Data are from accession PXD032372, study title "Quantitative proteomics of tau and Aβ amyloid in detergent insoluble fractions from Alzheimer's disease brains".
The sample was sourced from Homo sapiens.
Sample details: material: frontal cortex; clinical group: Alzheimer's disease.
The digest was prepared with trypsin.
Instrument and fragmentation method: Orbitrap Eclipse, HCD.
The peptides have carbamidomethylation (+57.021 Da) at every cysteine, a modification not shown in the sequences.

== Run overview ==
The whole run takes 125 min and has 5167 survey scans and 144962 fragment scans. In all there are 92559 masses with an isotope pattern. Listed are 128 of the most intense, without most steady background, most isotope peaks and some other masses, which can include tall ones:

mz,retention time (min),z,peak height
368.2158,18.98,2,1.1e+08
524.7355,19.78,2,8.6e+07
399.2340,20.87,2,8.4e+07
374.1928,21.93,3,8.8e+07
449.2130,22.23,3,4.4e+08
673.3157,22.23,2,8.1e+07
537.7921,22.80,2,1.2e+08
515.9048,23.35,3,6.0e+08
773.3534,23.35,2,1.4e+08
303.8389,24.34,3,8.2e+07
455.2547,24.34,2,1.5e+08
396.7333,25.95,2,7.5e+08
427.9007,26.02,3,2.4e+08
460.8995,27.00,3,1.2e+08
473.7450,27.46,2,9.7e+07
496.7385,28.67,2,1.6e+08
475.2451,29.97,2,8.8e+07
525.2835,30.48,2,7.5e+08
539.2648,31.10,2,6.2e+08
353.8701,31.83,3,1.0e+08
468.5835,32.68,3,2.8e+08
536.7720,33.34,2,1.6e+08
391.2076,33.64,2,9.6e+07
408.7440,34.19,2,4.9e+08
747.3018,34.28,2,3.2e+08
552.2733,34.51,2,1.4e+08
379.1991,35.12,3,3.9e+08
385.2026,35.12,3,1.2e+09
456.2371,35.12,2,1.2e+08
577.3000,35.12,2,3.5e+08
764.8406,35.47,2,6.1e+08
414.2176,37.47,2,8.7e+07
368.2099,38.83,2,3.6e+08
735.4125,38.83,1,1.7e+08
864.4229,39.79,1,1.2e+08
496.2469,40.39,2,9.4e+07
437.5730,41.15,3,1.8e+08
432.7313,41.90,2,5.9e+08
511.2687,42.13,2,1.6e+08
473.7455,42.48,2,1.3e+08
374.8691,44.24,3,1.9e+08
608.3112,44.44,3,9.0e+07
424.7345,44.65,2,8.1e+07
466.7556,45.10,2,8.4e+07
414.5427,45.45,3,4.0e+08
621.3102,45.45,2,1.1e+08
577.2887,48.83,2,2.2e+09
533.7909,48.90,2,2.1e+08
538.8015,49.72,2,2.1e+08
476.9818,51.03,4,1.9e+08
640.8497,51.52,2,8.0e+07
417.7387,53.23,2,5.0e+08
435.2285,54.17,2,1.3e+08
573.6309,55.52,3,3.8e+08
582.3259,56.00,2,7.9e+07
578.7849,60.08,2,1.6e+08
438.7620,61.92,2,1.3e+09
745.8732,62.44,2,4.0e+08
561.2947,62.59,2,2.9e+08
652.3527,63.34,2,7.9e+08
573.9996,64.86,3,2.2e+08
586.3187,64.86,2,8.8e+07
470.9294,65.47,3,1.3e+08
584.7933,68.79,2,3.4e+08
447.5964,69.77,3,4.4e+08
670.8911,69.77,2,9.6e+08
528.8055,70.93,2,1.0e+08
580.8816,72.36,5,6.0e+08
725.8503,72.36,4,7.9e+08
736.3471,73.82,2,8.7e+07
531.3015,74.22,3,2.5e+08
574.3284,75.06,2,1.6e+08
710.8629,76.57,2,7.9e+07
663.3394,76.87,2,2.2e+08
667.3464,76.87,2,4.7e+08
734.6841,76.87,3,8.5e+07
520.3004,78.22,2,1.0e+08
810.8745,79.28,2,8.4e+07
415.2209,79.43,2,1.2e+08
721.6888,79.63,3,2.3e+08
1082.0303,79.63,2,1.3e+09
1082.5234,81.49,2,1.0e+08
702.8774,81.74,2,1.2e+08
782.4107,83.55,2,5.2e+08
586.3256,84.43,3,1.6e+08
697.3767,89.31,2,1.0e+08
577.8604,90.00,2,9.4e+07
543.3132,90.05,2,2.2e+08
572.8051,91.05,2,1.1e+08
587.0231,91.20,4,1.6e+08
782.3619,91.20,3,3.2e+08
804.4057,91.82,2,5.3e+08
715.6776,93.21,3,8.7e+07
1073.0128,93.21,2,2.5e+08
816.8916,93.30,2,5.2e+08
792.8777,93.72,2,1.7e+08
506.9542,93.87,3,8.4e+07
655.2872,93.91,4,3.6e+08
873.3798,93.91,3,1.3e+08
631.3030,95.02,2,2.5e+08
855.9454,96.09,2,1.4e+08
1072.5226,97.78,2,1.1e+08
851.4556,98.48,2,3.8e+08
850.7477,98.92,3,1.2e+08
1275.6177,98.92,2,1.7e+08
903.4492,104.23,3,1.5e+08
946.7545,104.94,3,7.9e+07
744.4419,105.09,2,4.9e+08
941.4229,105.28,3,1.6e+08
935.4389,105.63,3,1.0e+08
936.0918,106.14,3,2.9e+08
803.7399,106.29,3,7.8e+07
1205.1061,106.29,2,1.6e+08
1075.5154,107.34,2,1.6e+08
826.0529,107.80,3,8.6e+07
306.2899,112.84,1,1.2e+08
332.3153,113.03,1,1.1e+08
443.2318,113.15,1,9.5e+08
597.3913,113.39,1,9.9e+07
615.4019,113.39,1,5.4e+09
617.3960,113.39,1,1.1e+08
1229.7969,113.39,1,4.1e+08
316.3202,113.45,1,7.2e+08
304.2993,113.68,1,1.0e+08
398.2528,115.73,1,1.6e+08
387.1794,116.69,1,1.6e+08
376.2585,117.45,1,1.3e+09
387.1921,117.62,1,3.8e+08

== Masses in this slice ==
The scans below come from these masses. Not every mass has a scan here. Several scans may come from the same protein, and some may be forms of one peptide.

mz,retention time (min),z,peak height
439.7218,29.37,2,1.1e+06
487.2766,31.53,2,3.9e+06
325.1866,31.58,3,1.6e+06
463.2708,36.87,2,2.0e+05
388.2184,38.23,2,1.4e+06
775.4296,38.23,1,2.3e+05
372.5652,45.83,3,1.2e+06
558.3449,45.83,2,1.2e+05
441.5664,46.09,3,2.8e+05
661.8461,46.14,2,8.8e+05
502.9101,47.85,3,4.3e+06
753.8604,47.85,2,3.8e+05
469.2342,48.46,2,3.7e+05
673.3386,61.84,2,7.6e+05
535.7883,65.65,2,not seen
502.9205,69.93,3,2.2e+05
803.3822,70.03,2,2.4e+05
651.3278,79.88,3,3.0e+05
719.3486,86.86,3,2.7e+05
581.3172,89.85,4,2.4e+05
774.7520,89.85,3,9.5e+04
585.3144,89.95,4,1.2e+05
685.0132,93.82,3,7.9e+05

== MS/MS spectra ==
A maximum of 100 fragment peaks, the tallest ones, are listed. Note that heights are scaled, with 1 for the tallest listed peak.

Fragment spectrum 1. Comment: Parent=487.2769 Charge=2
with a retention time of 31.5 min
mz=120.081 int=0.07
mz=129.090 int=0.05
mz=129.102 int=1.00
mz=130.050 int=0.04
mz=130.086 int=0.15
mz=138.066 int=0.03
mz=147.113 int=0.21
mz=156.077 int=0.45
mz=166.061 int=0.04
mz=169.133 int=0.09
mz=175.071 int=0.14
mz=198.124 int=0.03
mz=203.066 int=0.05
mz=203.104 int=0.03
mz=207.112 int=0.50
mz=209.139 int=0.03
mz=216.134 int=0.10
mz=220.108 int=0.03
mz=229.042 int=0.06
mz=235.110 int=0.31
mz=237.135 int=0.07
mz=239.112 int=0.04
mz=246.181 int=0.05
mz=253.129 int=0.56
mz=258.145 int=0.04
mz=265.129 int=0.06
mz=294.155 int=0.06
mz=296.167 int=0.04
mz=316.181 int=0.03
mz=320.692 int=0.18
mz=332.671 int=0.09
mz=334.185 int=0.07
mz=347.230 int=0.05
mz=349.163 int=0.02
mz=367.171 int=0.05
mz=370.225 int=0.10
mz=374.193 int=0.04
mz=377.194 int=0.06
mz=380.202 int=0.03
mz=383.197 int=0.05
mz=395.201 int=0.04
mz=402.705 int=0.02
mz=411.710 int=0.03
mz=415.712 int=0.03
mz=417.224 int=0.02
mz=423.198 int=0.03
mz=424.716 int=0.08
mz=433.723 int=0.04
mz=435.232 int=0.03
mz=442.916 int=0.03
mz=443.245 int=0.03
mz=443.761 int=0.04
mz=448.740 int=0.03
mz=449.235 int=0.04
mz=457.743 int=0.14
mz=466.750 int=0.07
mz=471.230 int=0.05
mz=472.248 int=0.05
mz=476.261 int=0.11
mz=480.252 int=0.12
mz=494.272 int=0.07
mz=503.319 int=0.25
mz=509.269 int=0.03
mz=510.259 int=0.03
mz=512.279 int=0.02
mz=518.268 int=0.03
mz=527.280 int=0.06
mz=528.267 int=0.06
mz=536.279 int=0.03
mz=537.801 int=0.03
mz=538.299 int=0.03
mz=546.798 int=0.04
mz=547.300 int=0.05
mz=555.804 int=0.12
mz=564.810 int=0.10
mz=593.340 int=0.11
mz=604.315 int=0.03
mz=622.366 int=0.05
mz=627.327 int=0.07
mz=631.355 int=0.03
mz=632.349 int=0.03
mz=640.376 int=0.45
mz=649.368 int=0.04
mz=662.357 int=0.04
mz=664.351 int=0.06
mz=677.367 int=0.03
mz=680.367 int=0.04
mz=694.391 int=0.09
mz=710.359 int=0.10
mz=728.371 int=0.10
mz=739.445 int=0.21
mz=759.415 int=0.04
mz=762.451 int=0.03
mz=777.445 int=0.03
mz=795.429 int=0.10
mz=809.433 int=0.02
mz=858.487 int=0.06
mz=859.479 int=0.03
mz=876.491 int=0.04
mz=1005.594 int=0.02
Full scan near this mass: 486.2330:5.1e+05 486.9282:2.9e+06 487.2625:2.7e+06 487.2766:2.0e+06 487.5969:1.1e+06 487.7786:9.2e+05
Ions assigned: y1 at 147.11, y2 at 246.18, y3 at 347.23, y5 at 503.32, y6 at 640.38, y6^2 at 320.69, y7 at 739.45, y7^2 at 370.23, y8^2 at 443.76, b2 at 235.11, b4 at 471.23, b6 at 627.33, b7 at 728.37, y1-18 at 129.10, y1-17 at 130.09, y6-18 at 622.37, b7-18 at 710.36, b8-18 at 809.43, a2 at 207.11, int(GVT) at 258.15, int(VHG) at 294.16, int(HGVT) at 395.20, immonium F at 120.08
Candidates:
#1 SFVHGVTVK (99%)
Protein: Gamma-aminobutyric acid receptor subunit beta-2 (GABRB2, P47870) (or a close relative)

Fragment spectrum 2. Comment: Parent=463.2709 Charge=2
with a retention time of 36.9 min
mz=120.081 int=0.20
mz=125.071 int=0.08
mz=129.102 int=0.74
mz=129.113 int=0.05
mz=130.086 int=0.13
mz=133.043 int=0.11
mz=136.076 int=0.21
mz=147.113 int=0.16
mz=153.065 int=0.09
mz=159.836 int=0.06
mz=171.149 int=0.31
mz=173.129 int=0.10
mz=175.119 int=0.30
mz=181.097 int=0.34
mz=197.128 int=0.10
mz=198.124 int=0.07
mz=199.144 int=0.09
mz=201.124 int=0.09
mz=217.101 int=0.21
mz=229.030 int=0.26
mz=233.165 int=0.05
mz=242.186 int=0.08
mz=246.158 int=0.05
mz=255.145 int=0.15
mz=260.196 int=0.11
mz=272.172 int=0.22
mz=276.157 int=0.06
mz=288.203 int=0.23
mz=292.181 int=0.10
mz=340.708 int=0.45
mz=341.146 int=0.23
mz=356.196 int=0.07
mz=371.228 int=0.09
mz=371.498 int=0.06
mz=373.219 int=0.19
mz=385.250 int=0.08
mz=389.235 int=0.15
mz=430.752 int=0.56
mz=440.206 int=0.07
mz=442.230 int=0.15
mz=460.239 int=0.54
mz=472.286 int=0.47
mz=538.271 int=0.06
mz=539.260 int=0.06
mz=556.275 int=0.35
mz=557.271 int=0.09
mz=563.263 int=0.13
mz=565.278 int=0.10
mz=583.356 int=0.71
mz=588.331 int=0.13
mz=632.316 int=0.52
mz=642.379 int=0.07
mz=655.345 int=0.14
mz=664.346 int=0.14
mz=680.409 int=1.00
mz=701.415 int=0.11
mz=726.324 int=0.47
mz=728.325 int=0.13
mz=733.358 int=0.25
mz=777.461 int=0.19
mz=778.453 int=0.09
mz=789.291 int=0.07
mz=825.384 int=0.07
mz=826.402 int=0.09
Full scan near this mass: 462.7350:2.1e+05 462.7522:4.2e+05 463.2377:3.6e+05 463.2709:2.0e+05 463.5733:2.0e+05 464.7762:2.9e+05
Ions assigned: no ion series assigned
Candidates: unknown

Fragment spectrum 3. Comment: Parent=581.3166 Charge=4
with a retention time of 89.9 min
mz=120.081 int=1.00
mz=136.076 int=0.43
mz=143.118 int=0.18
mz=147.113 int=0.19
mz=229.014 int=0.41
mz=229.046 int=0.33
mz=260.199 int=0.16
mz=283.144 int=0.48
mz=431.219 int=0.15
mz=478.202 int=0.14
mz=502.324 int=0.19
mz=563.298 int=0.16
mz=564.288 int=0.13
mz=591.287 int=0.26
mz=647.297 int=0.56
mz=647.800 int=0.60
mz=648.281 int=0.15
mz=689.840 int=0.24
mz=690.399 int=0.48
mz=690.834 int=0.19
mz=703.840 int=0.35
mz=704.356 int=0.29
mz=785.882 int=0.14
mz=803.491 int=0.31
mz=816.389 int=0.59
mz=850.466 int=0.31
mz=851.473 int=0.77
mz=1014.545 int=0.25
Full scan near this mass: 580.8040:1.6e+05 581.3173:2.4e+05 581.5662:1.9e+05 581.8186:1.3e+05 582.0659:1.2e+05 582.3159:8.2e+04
Ions assigned: y1 at 147.11, y2 at 260.20, y4 at 502.32, y6 at 690.40, y7 at 803.49, b7 at 816.39, b11^2 at 647.30, b12^2 at 703.84, int(PHEN) at 478.20, int(PHENI) at 591.29, b11^2+i at 647.80
Candidates:
#1 LDVNKMDPHENILLSTLEIK (90%)
Protein: a variant or close relative of Gamma-aminobutyric acid receptor subunit beta-2 (GABRB2, P47870)

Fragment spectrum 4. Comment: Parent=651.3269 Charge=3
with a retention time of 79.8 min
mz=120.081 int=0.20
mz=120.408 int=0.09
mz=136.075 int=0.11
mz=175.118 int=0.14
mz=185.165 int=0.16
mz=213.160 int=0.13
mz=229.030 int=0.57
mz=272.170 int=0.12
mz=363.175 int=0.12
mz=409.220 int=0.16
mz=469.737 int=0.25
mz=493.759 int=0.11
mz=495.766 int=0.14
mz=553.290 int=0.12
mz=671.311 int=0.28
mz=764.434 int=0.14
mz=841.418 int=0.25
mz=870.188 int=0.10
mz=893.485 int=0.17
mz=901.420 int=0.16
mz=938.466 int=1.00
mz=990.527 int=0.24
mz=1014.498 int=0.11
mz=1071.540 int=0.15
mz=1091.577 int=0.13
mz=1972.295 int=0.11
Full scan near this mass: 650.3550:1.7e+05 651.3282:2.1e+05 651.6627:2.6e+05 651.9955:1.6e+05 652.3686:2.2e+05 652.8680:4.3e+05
Ions assigned: y1 at 175.12, y3 at 409.22, y5 at 671.31, y7 at 841.42, y8 at 938.47, y8^2 at 469.74, b8 at 901.42, b9 at 1014.50, immonium F at 120.08, immonium Y at 136.08
Candidates:
#1 ASQLYSHNLPGLFDYAR (90%)
Protein: Mitogen-activated protein kinase kinase kinase kinase 3 (MAP4K3, Q8IVH8)

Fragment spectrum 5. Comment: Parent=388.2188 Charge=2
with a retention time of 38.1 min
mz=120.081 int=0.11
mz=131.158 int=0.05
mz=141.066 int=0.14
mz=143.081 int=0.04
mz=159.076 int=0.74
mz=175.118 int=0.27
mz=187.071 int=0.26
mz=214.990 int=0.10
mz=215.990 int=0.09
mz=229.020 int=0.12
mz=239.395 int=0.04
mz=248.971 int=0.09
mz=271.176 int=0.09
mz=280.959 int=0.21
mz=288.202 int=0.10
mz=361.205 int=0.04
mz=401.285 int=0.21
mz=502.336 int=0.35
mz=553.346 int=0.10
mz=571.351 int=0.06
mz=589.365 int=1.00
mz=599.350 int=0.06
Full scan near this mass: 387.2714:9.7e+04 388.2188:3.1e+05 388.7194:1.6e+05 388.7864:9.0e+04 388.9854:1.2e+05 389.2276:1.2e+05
Ions assigned: y1 at 175.12, y2 at 288.20, y3 at 401.29, y4 at 502.34, y5 at 589.37, b2 at 187.07, y2-17 at 271.18, y5-18 at 571.35, a2 at 159.08
Candidates:
#1 DASTLIR (99%)
Protein: Calcium/calmodulin-dependent protein kinase type 1D (CAMK1D, Q8IU85)

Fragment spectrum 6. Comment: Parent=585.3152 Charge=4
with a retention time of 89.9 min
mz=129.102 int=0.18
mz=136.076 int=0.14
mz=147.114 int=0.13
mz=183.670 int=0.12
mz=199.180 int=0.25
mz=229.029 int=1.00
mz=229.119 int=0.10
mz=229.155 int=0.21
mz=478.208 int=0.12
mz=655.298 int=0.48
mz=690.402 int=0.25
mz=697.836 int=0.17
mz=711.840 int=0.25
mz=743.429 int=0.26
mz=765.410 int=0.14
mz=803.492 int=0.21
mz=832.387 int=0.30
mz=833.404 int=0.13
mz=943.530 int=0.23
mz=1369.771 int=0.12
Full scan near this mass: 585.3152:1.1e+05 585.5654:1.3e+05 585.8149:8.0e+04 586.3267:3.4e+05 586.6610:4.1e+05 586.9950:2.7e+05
Compared with scan 3, this peptide measures about 15.99 Da heavier. Shared peaks include that scan's y1, y6 and y7. Shifted by that mass, divided by the ion's charge: scan 3's b7 to 832.39, b11^2 to 655.30, b12^2 to 711.84.
Ions assigned: y1 at 147.11, y6 at 690.40, y7 at 803.49, b2 at 229.12, b7 at 832.39, b11^2 at 655.30, b12^2 at 711.84, y1-18 at 129.10, int(PHEN) at 478.21
Candidates:
#1 LDVNKM[+15.9949]DPHENILLSTLEIK (90%)
Protein: a variant or close relative of Gamma-aminobutyric acid receptor subunit beta-2 (GABRB2, P47870)

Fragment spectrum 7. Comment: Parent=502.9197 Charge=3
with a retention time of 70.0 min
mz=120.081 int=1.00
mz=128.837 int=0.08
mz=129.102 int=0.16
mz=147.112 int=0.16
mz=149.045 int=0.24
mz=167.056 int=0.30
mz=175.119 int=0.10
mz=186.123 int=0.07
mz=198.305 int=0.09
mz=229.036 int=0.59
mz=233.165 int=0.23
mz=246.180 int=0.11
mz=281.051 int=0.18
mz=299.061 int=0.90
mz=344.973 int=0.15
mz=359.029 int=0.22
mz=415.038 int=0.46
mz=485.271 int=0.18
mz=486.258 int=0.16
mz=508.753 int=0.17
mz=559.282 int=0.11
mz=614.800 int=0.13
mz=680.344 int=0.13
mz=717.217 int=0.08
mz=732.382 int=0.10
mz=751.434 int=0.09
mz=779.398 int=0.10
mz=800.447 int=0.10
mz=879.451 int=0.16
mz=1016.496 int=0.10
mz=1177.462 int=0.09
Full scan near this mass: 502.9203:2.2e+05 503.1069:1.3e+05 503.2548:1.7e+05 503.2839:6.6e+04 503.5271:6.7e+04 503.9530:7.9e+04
Ions assigned: no ion series assigned
Candidates: no confident match

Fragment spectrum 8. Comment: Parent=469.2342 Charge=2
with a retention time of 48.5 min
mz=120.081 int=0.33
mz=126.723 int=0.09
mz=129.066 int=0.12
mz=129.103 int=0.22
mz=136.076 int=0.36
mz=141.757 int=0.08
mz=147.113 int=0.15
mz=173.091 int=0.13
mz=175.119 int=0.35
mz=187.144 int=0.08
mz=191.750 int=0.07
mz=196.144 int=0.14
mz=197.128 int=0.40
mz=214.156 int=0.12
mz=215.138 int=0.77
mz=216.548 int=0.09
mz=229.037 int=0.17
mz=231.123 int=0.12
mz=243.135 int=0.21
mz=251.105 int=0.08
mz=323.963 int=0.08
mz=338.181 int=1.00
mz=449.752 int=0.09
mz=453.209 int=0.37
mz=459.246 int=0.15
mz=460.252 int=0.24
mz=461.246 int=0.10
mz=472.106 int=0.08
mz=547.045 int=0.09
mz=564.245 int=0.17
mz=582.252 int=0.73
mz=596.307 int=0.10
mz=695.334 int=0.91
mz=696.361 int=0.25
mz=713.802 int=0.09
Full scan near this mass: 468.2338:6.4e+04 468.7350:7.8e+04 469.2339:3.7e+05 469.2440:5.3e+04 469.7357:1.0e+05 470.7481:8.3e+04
Ions assigned: y1 at 175.12, y2 at 338.18, y3 at 453.21, y4 at 582.25, y5 at 695.33, b2 at 243.14, y4-18 at 564.25, a2 at 215.14, immonium Y at 136.08
Candidates:
#1 ELLEDYR (95%)
Protein: YjeF N-terminal domain-containing protein 3 (YJEFN3, A6XGL0) (or a close relative)

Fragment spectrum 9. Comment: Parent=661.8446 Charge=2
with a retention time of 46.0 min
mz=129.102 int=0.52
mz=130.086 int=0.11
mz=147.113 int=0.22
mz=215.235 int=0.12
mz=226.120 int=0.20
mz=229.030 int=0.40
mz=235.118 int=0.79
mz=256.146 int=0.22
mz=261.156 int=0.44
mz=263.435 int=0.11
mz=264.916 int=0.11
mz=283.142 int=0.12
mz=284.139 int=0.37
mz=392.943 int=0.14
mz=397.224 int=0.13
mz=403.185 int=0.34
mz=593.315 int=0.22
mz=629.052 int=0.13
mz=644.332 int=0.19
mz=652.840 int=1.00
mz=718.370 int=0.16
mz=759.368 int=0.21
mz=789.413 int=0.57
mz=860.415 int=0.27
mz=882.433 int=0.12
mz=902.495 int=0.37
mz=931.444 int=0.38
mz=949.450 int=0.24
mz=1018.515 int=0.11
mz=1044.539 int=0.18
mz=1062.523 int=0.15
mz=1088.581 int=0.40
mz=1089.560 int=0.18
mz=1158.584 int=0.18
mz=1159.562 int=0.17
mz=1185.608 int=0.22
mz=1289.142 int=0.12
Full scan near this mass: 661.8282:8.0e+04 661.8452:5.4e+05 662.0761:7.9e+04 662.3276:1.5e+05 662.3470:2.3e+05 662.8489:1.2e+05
Ions assigned: y1 at 147.11, y2 at 261.16, y7 at 718.37, y8 at 789.41, y9 at 902.50, y10 at 1088.58, y11 at 1185.61, y11^2 at 593.32, b2 at 235.12, b9 at 949.45, b10 at 1062.52, y1-18 at 129.10, y1-17 at 130.09, b3-18 at 403.19, b6-18 at 644.33, b7-18 at 759.37, b8-18 at 860.42, b9-18 at 931.44, b10-18 at 1044.54, b11-18 at 1158.58, b11-17 at 1159.56, prec-18^2 at 652.84, int(PW-28) at 256.15, int(PW) at 284.14, int(PWI) at 397.22
Candidates:
#1 HPWIAGDTALNK (99%)
Protein: Calcium/calmodulin-dependent protein kinase type 1D (CAMK1D, Q8IU85)

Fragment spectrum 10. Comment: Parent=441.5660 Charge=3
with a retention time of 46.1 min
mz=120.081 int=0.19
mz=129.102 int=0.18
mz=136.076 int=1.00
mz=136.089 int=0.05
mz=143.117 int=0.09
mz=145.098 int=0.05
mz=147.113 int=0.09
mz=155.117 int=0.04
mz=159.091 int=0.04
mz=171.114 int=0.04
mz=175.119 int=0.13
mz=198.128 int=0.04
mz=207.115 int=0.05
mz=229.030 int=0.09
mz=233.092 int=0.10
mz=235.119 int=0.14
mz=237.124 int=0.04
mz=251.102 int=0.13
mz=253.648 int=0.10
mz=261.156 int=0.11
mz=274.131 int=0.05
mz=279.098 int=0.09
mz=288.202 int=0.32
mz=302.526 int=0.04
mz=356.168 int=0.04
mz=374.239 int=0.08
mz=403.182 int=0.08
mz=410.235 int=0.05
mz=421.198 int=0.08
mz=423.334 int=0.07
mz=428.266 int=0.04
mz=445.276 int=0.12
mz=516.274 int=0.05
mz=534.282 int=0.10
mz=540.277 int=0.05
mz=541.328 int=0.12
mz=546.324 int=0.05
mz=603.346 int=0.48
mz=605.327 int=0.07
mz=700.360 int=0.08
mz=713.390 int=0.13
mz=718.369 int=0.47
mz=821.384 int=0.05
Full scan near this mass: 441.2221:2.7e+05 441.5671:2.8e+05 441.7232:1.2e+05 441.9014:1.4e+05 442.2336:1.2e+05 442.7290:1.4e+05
Same neutral mass as scan 9, in a different charge state and at about the same time. Recurring here: that scan's b2, y1, y2 and y7.
Ions assigned: y1 at 147.11, y2 at 261.16, y3 at 374.24, y4 at 445.28, y5 at 546.32, y7 at 718.37, b2 at 235.12, b3 at 421.20, b4 at 534.28, y1-18 at 129.10, y7-18 at 700.36, b4-18 at 516.27, immonium W at 159.09
Candidates:
#1 HPWIAGDTALNK (98%)
Protein: Calcium/calmodulin-dependent protein kinase type 1D (CAMK1D, Q8IU85)

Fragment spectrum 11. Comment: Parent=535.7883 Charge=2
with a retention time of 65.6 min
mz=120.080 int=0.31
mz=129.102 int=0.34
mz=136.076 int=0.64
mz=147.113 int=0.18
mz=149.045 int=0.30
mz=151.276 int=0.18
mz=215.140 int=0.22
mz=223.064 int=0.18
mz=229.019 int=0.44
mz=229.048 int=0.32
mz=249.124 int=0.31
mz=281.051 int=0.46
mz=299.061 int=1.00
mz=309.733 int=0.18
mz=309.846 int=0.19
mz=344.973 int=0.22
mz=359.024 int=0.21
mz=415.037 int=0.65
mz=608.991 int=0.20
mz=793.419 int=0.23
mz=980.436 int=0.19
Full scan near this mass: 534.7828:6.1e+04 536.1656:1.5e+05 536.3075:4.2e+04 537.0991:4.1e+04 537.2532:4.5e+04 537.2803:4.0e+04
Ions assigned: no ion series assigned
Candidates: no reliable match

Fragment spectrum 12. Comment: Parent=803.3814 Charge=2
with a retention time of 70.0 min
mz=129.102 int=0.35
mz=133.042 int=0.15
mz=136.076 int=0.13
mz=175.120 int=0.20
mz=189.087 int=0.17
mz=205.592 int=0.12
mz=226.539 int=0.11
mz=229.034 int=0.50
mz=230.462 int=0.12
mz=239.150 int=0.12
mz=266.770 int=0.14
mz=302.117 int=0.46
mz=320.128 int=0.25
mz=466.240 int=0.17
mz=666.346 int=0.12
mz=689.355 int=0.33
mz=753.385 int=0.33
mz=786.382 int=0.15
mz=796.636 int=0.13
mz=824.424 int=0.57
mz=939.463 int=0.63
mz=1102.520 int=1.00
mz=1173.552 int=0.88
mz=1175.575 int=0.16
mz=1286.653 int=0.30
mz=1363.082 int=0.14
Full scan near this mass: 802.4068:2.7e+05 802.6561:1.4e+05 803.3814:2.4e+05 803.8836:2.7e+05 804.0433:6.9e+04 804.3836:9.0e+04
Ions assigned: y1 at 175.12, y3 at 466.24, y5 at 666.35, y6 at 753.39, y7 at 824.42, y8 at 939.46, y9 at 1102.52, y10 at 1173.55, y11 at 1286.65, b2 at 189.09, b3 at 320.13, b3-18 at 302.12, immonium Y at 136.08
Candidates:
#1 STMLAYDASSIQYR (99%)
Protein: Gamma-aminobutyric acid receptor subunit beta-2 (GABRB2, P47870)

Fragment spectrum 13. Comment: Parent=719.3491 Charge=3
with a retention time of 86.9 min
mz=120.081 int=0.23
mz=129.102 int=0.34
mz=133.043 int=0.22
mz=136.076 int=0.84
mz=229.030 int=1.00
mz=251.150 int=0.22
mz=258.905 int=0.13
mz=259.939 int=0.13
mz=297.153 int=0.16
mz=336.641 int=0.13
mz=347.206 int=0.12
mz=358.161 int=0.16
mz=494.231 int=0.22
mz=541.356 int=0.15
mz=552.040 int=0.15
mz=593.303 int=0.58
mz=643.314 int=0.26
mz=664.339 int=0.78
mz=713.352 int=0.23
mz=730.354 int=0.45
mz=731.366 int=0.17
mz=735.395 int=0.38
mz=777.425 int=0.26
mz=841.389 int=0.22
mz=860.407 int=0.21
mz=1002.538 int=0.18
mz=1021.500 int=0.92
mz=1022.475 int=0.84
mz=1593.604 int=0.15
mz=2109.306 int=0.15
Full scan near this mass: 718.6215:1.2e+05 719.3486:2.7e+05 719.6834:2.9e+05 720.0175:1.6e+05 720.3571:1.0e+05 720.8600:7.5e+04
Ions assigned: y5 at 643.31, y6 at 730.35, y8 at 1022.48, b4 at 494.23, b5 at 593.30, b5^2 at 297.15, b6 at 664.34, b7 at 777.43, b9 at 1021.50, y7-18 at 841.39, prec-18^3 at 713.35, int(HL) at 251.15, int(LED) at 358.16, immonium Y at 136.08
Candidates:
#1 HENIVALEDIYESPNHLY (90%)
Protein: Calcium/calmodulin-dependent protein kinase type 1D (CAMK1D, Q8IU85)

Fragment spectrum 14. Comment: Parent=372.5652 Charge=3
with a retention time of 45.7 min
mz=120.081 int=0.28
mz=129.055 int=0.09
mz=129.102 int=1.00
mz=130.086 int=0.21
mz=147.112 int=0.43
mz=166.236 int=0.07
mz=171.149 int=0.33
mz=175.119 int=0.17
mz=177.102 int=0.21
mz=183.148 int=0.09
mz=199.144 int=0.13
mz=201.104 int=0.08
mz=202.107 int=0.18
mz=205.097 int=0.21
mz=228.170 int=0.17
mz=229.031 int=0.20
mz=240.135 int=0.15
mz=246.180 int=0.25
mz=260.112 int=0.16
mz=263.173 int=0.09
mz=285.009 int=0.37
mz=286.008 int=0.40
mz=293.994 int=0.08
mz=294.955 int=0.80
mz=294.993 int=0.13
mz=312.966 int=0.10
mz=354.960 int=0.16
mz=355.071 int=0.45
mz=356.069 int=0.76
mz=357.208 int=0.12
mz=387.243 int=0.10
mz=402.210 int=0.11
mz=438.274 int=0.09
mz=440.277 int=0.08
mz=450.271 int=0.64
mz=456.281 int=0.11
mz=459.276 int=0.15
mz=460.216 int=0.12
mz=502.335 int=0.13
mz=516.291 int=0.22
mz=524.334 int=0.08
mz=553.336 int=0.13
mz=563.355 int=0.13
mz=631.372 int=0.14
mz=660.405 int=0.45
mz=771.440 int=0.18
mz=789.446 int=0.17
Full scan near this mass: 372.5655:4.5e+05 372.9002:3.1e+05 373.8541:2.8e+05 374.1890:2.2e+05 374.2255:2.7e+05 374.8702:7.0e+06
Ions assigned: y1 at 147.11, y2 at 246.18, y4 at 450.27, y5 at 563.36, y6 at 660.41, y7 at 789.45, y8^2 at 459.28, b2 at 199.14, b4 at 456.28, b5 at 553.34, y1-18 at 129.10, y1-17 at 130.09, y2-18 at 228.17, y7-18 at 771.44, b4-18 at 438.27, a2 at 171.15, immonium F at 120.08
Candidates:
#1 VVKEPLGFVK (99%)
Protein: Synaptophysin (SYP, P08247)

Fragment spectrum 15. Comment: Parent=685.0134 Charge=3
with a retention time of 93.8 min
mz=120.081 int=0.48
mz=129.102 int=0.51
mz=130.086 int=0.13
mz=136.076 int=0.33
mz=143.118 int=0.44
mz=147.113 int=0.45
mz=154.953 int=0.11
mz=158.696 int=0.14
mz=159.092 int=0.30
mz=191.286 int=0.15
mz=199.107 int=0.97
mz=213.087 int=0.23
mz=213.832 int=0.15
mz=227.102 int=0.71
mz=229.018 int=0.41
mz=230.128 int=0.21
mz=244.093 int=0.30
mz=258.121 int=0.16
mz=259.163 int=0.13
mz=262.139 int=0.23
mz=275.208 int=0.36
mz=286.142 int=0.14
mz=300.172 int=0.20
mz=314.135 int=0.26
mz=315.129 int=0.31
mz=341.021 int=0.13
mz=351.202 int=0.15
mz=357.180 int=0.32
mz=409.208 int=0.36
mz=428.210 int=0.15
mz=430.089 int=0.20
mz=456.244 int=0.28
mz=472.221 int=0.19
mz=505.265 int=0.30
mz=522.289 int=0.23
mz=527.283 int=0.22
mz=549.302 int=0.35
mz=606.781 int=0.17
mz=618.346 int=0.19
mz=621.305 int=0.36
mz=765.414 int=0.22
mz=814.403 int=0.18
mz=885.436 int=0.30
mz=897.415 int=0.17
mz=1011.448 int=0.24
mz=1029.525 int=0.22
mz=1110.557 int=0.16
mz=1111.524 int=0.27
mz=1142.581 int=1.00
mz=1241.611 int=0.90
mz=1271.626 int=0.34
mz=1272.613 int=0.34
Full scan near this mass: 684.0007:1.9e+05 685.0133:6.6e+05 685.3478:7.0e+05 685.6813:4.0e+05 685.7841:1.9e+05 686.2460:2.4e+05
Ions assigned: y1 at 147.11, y2 at 275.21, y4 at 505.27, y5 at 618.35, y6 at 765.41, y8 at 1029.53, y10 at 1241.61, y10^2 at 621.31, b3 at 286.14, b5 at 527.28, y1-18 at 129.10, y1-17 at 130.09, a2 at 143.12, int(PDT) at 314.14, int(ADQ) at 315.13, immonium F at 120.08, immonium Y at 136.08, immonium W at 159.09
Candidates:
#1 VADQLWVPDTYFLN[+0.9840]DKK (95%)
Protein: Gamma-aminobutyric acid receptor subunit beta-2 (GABRB2, P47870) (or a close relative)

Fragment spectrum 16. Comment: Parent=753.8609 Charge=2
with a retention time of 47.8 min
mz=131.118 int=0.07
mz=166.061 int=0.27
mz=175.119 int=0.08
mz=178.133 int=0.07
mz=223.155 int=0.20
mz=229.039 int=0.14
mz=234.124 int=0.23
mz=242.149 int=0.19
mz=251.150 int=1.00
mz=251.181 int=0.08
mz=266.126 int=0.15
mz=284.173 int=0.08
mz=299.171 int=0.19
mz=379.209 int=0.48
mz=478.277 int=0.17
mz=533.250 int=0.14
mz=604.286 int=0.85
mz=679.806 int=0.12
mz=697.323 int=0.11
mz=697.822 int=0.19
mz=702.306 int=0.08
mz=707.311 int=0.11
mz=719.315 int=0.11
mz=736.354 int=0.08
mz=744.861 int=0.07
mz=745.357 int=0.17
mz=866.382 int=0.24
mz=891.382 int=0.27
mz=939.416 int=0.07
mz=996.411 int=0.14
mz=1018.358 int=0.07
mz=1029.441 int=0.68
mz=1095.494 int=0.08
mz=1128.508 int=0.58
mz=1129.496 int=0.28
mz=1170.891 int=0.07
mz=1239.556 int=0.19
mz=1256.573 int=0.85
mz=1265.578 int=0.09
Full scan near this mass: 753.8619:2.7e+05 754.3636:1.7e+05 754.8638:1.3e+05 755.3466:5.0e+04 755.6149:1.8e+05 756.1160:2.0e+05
Ions assigned: y1 at 175.12, y4 at 533.25, y5 at 604.29, y6 at 719.32, y7 at 866.38, y8 at 1029.44, y9 at 1128.51, y10 at 1256.57, y11^2 at 697.32, b2 at 251.15, b3 at 379.21, b4 at 478.28, y10-17 at 1239.56, a2 at 223.16, prec-18^2 at 744.86, int(HQ) at 266.13, y11^2+i at 697.82
Candidates:
#1 LHQVYFDAPTCR (99%)
Protein: Synaptophysin (SYP, P08247)

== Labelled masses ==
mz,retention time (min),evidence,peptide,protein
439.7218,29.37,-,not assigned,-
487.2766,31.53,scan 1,SFVHGVTVK,GABRB2 (or a close relative)
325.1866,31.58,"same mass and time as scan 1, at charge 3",SFVHGVTVK,GABRB2 (or a close relative)
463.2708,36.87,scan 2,not assigned,-
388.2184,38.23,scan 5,DASTLIR,CAMK1D
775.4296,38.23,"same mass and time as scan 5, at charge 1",DASTLIR,CAMK1D
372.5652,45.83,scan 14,VVKEPLGFVK,SYP
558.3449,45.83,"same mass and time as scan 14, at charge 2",VVKEPLGFVK,SYP
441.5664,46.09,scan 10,HPWIAGDTALNK,CAMK1D
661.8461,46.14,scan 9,HPWIAGDTALNK,CAMK1D
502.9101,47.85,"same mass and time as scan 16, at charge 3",LHQVYFDAPTCR,SYP
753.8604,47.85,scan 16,LHQVYFDAPTCR,SYP
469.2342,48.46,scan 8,ELLEDYR,YJEFN3 (or a close relative)
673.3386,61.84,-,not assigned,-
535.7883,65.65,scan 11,not assigned,-
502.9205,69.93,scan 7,not assigned,-
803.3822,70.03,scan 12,STMLAYDASSIQYR,GABRB2
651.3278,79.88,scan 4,ASQLYSHNLPGLFDYAR,MAP4K3
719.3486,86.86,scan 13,HENIVALEDIYESPNHLY,CAMK1D
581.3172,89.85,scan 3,LDVNKMDPHENILLSTLEIK,a variant or close relative of GABRB2
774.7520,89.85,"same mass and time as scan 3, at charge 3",LDVNKMDPHENILLSTLEIK,a variant or close relative of GABRB2
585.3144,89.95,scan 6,LDVNKM[+15.9949]DPHENILLSTLEIK,a variant or close relative of GABRB2
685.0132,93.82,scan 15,VADQLWVPDTYFLN[+0.9840]DKK,GABRB2 (or a close relative)

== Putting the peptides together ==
- Scans 1, 3, 6, 12 and 15: 4 peptides of Gamma-aminobutyric acid receptor subunit beta-2 (GABRB2, P47870) or of its close relatives.
- Scans 5, 9, 10 and 13: 3 peptides of Calcium/calmodulin-dependent protein kinase type 1D (CAMK1D, Q8IU85). These scans cover residues 78-95, 120-126 and 276-287 of its 385 residues.
- Scans 14 and 16: 2 peptides of Synaptophysin (SYP, P08247). These scans cover residues 21-30 and 77-88 of its 313 residues.